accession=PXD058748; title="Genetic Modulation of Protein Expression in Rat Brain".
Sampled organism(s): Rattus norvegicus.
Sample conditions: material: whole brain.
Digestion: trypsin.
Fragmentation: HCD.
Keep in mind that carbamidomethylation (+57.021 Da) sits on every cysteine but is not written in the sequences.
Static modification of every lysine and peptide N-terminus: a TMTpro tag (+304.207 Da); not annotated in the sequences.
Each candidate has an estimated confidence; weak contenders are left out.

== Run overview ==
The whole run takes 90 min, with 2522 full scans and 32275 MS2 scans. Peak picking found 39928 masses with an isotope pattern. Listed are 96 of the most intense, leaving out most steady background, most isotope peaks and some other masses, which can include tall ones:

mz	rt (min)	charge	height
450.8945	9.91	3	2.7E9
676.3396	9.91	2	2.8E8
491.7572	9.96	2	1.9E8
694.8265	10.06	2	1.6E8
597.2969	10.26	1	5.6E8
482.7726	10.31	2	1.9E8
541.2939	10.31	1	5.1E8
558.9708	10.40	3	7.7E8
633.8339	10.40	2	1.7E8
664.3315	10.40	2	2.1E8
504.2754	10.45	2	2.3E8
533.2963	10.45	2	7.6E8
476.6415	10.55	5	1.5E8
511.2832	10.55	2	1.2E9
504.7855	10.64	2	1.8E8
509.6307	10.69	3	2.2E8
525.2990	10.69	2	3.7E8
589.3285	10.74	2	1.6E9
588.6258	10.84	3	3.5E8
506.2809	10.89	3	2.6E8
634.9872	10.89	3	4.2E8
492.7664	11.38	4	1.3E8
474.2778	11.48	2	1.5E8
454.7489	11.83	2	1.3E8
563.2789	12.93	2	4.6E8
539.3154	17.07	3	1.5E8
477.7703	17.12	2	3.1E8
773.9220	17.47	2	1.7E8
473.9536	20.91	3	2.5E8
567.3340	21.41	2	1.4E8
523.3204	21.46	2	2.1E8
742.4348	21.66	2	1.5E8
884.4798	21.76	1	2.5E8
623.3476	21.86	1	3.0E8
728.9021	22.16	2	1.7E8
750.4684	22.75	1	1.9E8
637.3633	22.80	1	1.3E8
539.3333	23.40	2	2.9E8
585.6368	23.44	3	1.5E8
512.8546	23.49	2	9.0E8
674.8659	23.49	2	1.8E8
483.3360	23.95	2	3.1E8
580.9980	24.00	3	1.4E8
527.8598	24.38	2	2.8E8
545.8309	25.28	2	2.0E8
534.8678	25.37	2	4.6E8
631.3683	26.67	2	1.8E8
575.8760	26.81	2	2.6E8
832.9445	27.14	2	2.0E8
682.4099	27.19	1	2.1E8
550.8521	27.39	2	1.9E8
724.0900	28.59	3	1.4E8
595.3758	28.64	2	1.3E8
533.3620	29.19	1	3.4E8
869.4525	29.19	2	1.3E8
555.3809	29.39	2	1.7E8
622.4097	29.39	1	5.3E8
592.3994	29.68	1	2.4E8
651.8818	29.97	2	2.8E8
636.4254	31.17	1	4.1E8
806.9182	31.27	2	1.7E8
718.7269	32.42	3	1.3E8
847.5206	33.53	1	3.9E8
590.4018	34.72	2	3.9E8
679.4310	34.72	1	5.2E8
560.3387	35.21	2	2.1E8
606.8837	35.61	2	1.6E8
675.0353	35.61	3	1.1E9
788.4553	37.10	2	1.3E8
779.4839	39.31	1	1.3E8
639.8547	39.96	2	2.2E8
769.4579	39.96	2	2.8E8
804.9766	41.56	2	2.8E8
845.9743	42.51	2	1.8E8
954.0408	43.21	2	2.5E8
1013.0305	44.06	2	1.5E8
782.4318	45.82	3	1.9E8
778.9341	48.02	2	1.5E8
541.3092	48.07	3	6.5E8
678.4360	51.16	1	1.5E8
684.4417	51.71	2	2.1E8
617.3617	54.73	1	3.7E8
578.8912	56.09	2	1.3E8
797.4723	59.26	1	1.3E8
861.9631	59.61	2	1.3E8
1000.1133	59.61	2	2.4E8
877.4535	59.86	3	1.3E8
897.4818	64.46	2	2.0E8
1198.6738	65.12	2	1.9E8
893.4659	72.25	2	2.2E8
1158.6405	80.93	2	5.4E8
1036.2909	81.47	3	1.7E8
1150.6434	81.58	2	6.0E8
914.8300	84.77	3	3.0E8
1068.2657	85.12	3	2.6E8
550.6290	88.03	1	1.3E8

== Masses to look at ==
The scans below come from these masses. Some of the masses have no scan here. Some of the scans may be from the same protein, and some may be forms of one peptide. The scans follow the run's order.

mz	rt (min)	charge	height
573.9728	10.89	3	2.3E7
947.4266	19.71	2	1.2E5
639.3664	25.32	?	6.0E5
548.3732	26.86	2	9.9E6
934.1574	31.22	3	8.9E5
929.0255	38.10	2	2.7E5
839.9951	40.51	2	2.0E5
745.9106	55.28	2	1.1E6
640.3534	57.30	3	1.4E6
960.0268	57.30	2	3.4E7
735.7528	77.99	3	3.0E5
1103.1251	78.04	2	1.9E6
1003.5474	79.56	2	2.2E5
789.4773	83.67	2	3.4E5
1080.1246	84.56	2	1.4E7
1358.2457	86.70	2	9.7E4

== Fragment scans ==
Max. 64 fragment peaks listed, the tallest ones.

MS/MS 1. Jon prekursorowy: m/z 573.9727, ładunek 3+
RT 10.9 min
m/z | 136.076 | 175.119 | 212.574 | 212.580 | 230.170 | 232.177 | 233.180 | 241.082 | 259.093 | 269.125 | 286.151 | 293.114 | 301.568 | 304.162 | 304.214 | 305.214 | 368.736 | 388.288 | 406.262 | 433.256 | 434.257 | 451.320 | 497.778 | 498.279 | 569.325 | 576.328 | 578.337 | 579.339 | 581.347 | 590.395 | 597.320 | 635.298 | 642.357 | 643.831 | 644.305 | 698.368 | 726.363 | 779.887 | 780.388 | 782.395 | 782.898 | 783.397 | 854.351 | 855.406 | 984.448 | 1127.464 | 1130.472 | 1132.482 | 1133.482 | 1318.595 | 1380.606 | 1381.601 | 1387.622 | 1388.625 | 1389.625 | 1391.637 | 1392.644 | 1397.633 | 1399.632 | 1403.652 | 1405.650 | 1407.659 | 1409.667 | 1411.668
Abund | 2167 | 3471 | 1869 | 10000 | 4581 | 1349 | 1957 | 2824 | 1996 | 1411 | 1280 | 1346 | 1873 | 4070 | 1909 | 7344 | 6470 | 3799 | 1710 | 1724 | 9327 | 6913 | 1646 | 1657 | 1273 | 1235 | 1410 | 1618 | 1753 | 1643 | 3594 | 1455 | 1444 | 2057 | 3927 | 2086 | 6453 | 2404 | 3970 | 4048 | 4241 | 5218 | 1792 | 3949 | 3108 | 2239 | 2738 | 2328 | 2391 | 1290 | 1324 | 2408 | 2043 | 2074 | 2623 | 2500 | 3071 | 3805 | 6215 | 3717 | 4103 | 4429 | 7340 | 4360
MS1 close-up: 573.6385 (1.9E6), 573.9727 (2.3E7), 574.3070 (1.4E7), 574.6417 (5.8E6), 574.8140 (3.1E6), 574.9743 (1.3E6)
Best match: EYEEEERK
Est. probability: 0.99
Competing matches: -
Ions assigned: 136.076 imm(Y), 304.214 y2++, 305.214 whole tag, 368.736 y3++, 406.262 a1, 433.256 y4++, 434.257 b1, 451.320 y1, 497.778 y5++, 498.279 y5++ iso1, 569.325 a2, 590.395 y2-NH3, 597.320 b2, 635.298 b7++, 643.831 y7++, 698.368 a3, 726.363 b3, 855.406 b4, 984.448 b5

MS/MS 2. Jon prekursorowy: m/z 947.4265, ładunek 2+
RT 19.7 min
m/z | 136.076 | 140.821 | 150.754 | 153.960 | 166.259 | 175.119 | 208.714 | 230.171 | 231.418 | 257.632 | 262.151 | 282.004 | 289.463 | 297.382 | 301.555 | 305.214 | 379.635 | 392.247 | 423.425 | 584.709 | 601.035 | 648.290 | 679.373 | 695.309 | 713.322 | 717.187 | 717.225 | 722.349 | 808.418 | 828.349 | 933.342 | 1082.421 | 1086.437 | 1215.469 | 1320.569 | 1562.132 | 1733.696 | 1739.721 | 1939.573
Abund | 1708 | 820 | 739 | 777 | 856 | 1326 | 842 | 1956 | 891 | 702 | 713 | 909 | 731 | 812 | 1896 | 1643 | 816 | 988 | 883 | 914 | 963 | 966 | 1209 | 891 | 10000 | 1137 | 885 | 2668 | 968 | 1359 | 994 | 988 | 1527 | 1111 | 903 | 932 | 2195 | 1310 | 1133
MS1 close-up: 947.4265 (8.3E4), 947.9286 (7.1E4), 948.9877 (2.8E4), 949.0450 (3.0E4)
Best match: STWEEEDSGYGSSR
Est. probability: 0.99
Competing matches: -
Ions assigned: 136.076 imm(Y), 175.119 y1, 262.151 y2, 305.214 whole tag, 392.247 b1, 679.373 b3, 695.309 y7-H2O, 713.322 y7, 808.418 b4, 828.349 y8, 1086.437 y10, 1215.469 y11

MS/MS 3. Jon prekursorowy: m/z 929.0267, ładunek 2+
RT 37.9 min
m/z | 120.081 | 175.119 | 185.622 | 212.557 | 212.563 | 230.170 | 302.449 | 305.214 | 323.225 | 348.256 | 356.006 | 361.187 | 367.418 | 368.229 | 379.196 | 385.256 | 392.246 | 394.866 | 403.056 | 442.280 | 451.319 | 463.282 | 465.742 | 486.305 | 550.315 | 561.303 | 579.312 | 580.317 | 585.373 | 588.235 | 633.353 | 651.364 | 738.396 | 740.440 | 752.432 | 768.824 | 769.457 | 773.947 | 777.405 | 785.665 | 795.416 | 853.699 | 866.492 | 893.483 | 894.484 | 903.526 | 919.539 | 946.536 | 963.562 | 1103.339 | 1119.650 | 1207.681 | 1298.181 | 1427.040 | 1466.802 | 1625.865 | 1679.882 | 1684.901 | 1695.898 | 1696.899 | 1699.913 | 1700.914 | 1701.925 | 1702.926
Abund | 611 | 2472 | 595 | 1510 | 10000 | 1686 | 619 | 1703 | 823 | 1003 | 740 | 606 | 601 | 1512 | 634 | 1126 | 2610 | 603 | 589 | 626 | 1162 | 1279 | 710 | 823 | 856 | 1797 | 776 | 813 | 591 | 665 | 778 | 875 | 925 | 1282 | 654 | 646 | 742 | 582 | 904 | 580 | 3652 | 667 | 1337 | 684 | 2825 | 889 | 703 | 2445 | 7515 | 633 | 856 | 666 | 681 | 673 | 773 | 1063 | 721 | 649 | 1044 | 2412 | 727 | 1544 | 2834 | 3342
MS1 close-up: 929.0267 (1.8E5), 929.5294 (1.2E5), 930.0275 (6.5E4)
Best match: SASTSGVPPPSVTPLR
Est. probability: 0.99
Competing matches: -
Ions assigned: 175.119 y1, 305.214 whole tag, 368.229 y3-NH3, 379.196 PPPS internal, 385.256 y3, 392.246 b1, 463.282 b2, 486.305 y4, 550.315 b3, 579.312 PPPSVT internal, 585.373 y5, 633.353 b4-H2O, 651.364 b4, 738.396 b5, 752.432 y7-NH3, 769.457 y7, 777.405 b6-H2O, 795.416 b6, 866.492 a7, 894.484 b7, 946.536 y9-NH3, 963.562 y9, 1119.650 y11

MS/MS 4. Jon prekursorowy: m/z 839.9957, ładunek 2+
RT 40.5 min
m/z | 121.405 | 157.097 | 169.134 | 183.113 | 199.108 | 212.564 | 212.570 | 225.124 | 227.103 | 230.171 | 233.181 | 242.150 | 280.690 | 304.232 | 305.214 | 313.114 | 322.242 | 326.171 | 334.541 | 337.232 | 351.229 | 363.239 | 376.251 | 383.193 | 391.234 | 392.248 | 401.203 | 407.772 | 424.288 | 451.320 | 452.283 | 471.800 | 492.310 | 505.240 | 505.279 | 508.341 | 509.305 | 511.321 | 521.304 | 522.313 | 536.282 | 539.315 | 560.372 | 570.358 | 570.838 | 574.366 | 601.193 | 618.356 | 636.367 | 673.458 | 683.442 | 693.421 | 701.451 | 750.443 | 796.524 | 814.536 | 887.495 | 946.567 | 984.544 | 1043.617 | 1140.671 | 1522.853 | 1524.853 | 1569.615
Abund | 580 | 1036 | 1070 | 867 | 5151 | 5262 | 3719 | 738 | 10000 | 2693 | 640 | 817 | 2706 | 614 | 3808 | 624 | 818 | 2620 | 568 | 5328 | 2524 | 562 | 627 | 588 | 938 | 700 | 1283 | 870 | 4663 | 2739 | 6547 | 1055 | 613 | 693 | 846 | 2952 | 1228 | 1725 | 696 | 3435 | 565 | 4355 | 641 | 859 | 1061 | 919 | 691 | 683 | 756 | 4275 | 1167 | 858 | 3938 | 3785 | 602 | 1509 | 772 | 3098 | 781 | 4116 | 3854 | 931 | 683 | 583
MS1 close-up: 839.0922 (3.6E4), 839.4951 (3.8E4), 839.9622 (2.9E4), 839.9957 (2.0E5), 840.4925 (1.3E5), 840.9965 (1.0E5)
Best match: FSPPPVGGQGK
Est. probability: 0.99
Competing matches: -
Ions assigned: 305.214 whole tag, 391.234 PPPV internal, 424.288 a1, 451.320 y1, 452.283 b1, 505.279 PPPVGG internal, 508.341 y2, 511.321 a2, 521.304 b2-H2O, 522.313 y8++, 536.282 PPVGGQ internal, 539.315 b2, 570.838 y9++, 618.356 b3-H2O, 636.367 b3, 693.421 y4, 750.443 y5, 946.567 y7, 1043.617 y8, 1140.671 y9

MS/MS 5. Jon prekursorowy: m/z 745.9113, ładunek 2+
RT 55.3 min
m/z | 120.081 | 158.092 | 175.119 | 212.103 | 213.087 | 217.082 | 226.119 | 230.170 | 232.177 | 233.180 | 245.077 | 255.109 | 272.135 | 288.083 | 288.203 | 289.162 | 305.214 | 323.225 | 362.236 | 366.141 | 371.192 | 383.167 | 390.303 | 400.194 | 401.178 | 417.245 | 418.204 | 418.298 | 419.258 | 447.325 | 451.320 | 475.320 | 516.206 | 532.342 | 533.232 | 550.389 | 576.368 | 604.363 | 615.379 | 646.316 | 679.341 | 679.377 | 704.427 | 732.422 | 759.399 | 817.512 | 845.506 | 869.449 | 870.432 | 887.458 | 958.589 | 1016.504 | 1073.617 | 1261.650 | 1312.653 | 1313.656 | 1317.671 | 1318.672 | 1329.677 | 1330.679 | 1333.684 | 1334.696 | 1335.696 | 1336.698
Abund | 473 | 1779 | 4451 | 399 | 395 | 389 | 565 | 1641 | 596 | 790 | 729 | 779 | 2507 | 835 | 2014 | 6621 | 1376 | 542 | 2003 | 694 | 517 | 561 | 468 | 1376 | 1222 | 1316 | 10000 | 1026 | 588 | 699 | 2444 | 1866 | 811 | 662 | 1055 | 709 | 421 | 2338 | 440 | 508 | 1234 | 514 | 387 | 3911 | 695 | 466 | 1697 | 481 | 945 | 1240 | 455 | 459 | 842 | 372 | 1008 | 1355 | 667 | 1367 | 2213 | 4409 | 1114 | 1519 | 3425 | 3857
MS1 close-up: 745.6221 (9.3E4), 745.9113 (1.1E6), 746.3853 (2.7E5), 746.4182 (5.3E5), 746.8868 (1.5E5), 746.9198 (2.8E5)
Best match: GLEQLLDENR
Est. probability: 0.99
Competing matches: -
Ions assigned: 158.092 y1-NH3, 175.119 y1, 217.082 DE-CO internal, 245.077 DE internal, 272.135 y2-NH3, 289.162 y2, 305.214 whole tag, 362.236 b1, 371.192 LEQ internal, 400.194 y3-H2O, 401.178 y3-NH3, 418.204 y3, 447.325 a2, 475.320 b2, 516.206 y4-NH3, 533.232 y4, 576.368 a3, 604.363 b3, 646.316 y5, 704.427 a4, 732.422 b4, 759.399 y6, 817.512 a5, 845.506 b5, 869.449 y7-H2O, 870.432 y7-NH3, 887.458 y7, 958.589 b6, 1016.504 y8, 1073.617 b7

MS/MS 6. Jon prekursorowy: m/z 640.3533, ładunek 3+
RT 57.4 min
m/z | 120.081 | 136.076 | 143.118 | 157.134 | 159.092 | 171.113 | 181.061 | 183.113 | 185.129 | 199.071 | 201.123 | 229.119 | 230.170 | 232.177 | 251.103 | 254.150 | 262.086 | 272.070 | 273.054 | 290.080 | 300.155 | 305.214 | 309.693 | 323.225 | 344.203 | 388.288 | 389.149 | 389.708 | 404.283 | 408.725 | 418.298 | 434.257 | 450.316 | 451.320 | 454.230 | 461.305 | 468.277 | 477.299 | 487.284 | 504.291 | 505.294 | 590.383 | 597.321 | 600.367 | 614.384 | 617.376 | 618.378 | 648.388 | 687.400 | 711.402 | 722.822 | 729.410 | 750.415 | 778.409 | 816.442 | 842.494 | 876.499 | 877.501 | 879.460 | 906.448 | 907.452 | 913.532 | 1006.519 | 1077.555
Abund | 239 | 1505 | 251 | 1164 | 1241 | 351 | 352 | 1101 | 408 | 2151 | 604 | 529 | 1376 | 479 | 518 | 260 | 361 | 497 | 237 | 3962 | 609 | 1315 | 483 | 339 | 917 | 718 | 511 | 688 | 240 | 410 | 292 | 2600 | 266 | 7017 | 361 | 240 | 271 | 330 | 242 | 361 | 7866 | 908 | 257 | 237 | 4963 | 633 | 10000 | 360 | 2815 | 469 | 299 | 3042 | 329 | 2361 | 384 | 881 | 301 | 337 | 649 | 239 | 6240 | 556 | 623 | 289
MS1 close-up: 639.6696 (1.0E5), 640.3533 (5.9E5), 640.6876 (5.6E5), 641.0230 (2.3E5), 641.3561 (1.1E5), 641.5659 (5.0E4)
Best match: EAICEVALDYK
Est. probability: 0.99
Competing matches: -
Ions assigned: 136.076 imm(Y), 143.118 VA-CO internal, 157.134 AI-CO internal, 171.113 VA internal, 185.129 AI internal, 201.123 EV-CO internal, 229.119 EV internal, 262.086 CE-CO internal, 272.070 CE-H2O internal, 290.080 CE internal, 300.155 EVA internal, 305.214 whole tag, 389.149 CEV internal, 434.257 b1, 451.320 y1, 477.299 a2, 487.284 b2-H2O, 505.294 b2, 590.383 a3, 600.367 b3-H2O, 614.384 y2, 618.378 b3, 711.402 y3-H2O, 729.410 y3, 750.415 a4, 778.409 b4, 842.494 y4, 879.460 a5, 907.452 b5, 913.532 y5, 1006.519 b6, 1077.555 b7

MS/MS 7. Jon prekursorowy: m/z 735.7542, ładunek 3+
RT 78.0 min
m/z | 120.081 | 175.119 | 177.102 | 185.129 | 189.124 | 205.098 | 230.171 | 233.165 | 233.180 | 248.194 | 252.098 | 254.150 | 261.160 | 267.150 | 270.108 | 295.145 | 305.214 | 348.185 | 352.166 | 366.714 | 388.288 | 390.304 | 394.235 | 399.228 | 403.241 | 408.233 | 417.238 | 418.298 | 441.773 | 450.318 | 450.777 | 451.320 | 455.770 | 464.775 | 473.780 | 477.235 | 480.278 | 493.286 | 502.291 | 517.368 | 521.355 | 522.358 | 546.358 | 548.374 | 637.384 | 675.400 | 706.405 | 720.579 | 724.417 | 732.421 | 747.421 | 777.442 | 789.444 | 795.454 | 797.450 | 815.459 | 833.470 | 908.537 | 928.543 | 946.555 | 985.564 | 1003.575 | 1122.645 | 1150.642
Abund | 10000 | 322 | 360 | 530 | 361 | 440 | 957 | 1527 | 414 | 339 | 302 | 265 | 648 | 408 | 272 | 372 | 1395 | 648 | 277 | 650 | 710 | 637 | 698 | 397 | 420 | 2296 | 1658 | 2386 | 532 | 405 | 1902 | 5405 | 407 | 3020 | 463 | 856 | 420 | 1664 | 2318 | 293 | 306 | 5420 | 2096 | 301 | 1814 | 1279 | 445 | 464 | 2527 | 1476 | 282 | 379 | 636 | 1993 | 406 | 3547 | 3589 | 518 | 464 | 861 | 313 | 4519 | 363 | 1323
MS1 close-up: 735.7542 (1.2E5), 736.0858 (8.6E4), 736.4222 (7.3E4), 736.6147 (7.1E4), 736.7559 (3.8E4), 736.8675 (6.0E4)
Best match: IQEGTLGFFIASDAK
Est. probability: 0.99
Competing matches: -
Ions assigned: 120.081 imm(F), 177.102 GF-CO internal, 185.129 IA internal, 205.098 GF internal, 233.165 FI-CO internal, 261.160 FI internal, 267.150 FF-CO internal, 295.145 FF internal, 305.214 whole tag, 352.166 GFF internal, 390.304 a1, 418.298 b1, 451.320 y1, 522.358 y2, 546.358 b2, 637.384 y3, 675.400 b3, 706.405 y4-H2O, 724.417 y4, 732.421 b4, 777.442 y5-H2O, 795.454 y5, 815.459 b5-H2O, 833.470 b5, 908.537 y6, 928.543 b6-H2O, 946.555 b6, 985.564 b7-H2O, 1003.575 b7, 1122.645 a8, 1150.642 b8

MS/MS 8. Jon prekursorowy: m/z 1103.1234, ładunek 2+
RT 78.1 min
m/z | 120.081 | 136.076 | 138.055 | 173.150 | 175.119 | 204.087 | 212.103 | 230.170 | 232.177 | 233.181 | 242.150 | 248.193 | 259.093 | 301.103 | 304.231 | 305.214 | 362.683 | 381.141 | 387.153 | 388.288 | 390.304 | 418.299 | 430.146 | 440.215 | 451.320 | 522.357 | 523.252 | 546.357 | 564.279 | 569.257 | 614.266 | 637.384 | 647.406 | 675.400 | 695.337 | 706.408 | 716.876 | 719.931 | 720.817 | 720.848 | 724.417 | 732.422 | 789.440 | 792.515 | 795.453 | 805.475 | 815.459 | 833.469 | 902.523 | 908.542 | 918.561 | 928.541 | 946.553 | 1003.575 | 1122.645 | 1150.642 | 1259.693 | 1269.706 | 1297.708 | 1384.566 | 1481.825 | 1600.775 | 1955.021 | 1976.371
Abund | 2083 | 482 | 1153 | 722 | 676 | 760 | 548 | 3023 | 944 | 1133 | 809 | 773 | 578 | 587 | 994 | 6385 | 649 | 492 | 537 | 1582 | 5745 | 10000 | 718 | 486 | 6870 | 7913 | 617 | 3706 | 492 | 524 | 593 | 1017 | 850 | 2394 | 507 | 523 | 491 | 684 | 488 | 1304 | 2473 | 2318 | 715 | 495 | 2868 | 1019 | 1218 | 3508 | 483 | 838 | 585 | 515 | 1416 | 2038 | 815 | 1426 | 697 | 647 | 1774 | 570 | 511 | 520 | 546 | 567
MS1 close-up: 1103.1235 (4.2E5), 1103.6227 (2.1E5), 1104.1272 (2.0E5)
The same neutral mass as scan 7, at another charge and at about the same time. The peaks in common include that scan's b7, b8, y1, y2, y3, y4, y5 and y6.
Best match: IQEGTLGFFIASDAK
Est. probability: 0.99
Competing matches: -
Ions assigned: 120.081 imm(F), 305.214 whole tag, 390.304 a1, 418.299 b1, 451.320 y1, 522.357 y2, 546.357 b2, 637.384 y3, 647.406 a3, 675.400 b3, 706.408 y4-H2O, 724.417 y4, 732.422 b4, 795.453 y5, 805.475 a5, 815.459 b5-H2O, 833.469 b5, 908.542 y6, 918.561 a6, 928.541 b6-H2O, 946.553 b6, 1003.575 b7, 1122.645 a8, 1150.642 b8, 1259.693 y9, 1297.708 b9, 1481.825 b11

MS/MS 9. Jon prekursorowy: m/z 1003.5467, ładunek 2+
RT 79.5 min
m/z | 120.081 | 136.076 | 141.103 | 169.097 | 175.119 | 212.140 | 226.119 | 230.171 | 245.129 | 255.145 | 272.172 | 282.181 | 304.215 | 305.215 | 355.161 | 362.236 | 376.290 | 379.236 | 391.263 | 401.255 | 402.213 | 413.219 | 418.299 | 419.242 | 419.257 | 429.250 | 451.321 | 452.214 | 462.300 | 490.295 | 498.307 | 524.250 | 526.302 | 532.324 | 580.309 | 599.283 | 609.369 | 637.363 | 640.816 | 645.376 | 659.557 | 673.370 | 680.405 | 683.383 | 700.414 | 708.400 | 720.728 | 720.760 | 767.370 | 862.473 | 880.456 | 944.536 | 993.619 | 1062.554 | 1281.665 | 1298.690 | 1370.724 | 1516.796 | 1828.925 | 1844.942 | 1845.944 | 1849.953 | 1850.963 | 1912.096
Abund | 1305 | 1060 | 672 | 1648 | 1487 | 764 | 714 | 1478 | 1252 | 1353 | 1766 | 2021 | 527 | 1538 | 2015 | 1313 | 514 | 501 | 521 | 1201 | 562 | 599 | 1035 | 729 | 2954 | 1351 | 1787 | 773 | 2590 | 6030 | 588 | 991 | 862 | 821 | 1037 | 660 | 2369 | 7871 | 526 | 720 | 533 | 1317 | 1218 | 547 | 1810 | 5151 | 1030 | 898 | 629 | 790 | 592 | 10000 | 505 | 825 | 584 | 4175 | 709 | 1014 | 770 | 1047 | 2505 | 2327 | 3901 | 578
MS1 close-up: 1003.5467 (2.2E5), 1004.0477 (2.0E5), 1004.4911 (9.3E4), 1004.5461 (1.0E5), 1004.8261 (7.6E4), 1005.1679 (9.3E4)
Best match: GGAFAPGAEPFPALFPR
Est. probability: 0.99
Competing matches: -
Ions assigned: 120.081 imm(F), 141.103 AP-CO internal, 169.097 AP internal, 175.119 y1, 226.119 APG internal, 245.129 PF internal, 255.145 y2-NH3, 272.172 y2, 282.181 PAL internal, 305.215 whole tag, 355.161 PGAE internal, 362.236 b1, 391.263 a2, 402.213 y3-NH3, 413.219 PFPA internal, 419.242 y3, 419.257 b2, 429.250 FPAL internal, 452.214 PGAEP internal, 462.300 a3, 490.295 b3, 526.302 PFPAL internal, 532.324 y4, 599.283 PGAEPF internal, 609.369 a4, 637.363 b4, 673.370 PFPALF internal, 680.405 a5, 683.383 y6-NH3, 700.414 y6, 708.400 b5, 862.473 b7, 944.536 y8, 1062.554 b9, 1281.665 y12-NH3, 1298.690 y12, 1516.796 y14

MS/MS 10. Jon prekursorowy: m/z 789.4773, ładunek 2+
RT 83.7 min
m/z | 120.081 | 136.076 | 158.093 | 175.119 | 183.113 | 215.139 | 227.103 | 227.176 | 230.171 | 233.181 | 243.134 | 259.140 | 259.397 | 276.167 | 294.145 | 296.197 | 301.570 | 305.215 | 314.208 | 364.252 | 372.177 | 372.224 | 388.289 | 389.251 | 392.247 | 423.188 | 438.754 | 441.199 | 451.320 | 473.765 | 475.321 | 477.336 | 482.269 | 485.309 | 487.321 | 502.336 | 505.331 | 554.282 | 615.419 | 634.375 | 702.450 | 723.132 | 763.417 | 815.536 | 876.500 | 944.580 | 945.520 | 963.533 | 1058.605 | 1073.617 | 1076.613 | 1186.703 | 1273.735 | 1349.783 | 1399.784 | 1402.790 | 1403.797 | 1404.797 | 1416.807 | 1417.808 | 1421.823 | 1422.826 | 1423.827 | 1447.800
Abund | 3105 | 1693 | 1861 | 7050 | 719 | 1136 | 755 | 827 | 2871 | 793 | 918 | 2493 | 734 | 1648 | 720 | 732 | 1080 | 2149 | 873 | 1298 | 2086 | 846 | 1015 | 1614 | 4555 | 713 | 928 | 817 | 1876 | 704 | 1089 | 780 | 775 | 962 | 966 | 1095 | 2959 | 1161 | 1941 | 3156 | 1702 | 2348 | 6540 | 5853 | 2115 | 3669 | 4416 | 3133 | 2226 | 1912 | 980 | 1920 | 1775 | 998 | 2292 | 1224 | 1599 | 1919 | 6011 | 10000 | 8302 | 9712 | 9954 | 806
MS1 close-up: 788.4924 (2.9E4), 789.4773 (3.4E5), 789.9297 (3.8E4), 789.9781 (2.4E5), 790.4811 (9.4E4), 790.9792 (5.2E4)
Best match: SLEELSLLLTR
Est. probability: 0.99
Competing matches: -
Ions assigned: 158.093 y1-NH3, 175.119 y1, 215.139 LT internal, 227.176 LL internal, 243.134 LE internal, 259.140 y2-NH3, 276.167 y2, 296.197 LSL-H2O internal, 305.215 whole tag, 314.208 LSL internal, 364.252 a1, 372.177 LEE internal, 372.224 y3-NH3, 389.251 y3, 392.247 b1, 477.336 a2, 485.309 y4-NH3, 487.321 b2-H2O, 502.336 y4, 505.331 b2, 615.419 y5, 634.375 b3, 702.450 y6, 763.417 b4, 815.536 y7, 876.500 b5, 944.580 y8, 945.520 b6-H2O, 963.533 b6, 1058.605 b7-H2O, 1073.617 y9, 1076.613 b7, 1186.703 y10

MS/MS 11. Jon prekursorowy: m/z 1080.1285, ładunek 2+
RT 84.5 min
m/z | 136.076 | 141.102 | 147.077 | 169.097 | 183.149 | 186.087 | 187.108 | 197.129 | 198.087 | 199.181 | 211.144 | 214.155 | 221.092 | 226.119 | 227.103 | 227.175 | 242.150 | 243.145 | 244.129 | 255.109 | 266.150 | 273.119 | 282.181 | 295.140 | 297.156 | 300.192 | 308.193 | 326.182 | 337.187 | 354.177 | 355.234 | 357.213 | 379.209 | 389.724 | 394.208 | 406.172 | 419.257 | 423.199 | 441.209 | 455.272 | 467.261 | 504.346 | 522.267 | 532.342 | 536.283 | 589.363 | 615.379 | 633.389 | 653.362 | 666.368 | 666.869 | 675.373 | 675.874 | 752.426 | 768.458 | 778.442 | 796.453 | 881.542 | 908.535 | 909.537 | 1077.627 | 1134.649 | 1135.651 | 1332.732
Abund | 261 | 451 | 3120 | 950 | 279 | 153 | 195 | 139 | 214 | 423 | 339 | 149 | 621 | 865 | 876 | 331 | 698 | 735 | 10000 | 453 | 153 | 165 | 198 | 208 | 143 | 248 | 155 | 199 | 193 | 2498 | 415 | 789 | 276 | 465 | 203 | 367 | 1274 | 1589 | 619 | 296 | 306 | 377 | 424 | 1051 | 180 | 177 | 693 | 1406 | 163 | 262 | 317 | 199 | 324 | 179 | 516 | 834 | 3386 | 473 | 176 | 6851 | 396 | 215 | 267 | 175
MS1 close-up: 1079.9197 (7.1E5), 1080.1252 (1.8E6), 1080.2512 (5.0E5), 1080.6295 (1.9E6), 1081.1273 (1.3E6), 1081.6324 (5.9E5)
Best match: NITYLPAGQSVLLQLPQ
Est. probability: 0.99
Competing matches: -
Ions assigned: 136.076 imm(Y), 141.102 PA-CO internal, 147.077 y1, 169.097 PA internal, 183.149 LP-CO internal, 186.087 GQ internal, 187.108 SV internal, 199.181 LL-CO internal, 211.144 LP internal, 214.155 LQ-CO internal, 226.119 y2-H2O, 227.103 y2-NH3, 227.175 LL internal, 242.150 LQ internal, 244.129 y2, 255.109 GQS-H2O internal, 273.119 GQS internal, 282.181 LPA internal, 300.192 SVL internal, 354.177 PAGQ internal, 355.234 LLQ internal, 357.213 y3, 419.257 b1, 441.209 PAGQS internal, 467.261 y4-H2O, 504.346 a2, 532.342 b2, 615.379 b3-H2O, 633.389 b3, 768.458 a4, 778.442 b4-H2O, 796.453 b4, 881.542 a5, 909.537 b5, 1077.627 b7, 1134.649 b8, 1135.651 y11-H2O

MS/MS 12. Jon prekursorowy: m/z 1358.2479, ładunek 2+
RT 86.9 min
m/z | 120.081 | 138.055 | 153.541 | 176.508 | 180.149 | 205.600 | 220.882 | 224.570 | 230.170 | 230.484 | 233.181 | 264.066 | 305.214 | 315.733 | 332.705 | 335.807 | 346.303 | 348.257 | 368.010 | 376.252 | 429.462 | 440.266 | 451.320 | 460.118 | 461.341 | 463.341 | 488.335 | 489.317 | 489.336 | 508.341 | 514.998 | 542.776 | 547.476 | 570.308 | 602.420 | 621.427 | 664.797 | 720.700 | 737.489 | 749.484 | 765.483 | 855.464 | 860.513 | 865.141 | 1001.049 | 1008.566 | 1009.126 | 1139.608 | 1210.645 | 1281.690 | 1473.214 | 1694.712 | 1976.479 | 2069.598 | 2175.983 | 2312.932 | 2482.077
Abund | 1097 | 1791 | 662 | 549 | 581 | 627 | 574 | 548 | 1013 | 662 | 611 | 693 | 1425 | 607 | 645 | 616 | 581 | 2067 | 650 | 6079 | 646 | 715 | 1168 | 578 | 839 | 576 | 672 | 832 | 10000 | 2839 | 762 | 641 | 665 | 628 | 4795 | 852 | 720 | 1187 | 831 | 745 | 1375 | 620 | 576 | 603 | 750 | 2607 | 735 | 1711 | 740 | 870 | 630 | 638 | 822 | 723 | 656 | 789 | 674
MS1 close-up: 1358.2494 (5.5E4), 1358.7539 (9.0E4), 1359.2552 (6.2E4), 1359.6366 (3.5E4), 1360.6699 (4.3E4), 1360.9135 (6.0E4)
Best match: ALIYGGEMAAAVAEVSEQLGK
Est. probability: 0.99
Competing matches: -
Ions assigned: 305.214 whole tag, 348.257 a1, 376.252 b1, 451.320 y1, 461.341 a2, 489.336 b2, 508.341 y2, 602.420 b3, 621.427 y3, 737.489 a4, 749.484 y4, 765.483 b4, 860.513 y5-H2O, 1008.566 b7, 1139.608 b8, 1210.645 b9, 1281.690 b10

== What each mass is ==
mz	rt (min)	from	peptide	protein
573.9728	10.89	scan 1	EYEEEERK	Cdc37
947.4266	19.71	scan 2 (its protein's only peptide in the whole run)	STWEEEDSGYGSSR	Dhx38 (rests on one peptide)
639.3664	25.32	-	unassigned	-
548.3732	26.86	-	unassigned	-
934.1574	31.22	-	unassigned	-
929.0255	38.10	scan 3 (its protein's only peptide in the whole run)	SASTSGVPPPSVTPLR	Nyap2 (rests on one peptide)
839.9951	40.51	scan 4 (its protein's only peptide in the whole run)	FSPPPVGGQGK	Tanc2 (rests on one peptide)
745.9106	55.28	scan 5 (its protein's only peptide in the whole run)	GLEQLLDENR	Cul4a (rests on one peptide)
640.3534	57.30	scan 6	EAICEVALDYK	Sptbn1
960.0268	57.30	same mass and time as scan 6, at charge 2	EAICEVALDYK	Sptbn1
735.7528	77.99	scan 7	IQEGTLGFFIASDAK	Kcnma1
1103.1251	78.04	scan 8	IQEGTLGFFIASDAK	Kcnma1
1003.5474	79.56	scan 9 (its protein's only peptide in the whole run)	GGAFAPGAEPFPALFPR	Bcl11b (rests on one peptide)
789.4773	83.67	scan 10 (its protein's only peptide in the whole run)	SLEELSLLLTR	Plekha7 (rests on one peptide)
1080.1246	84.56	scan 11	NITYLPAGQSVLLQLPQ	Phb1
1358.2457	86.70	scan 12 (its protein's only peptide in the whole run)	ALIYGGEMAAAVAEVSEQLGK	Slc27a1 (rests on one peptide)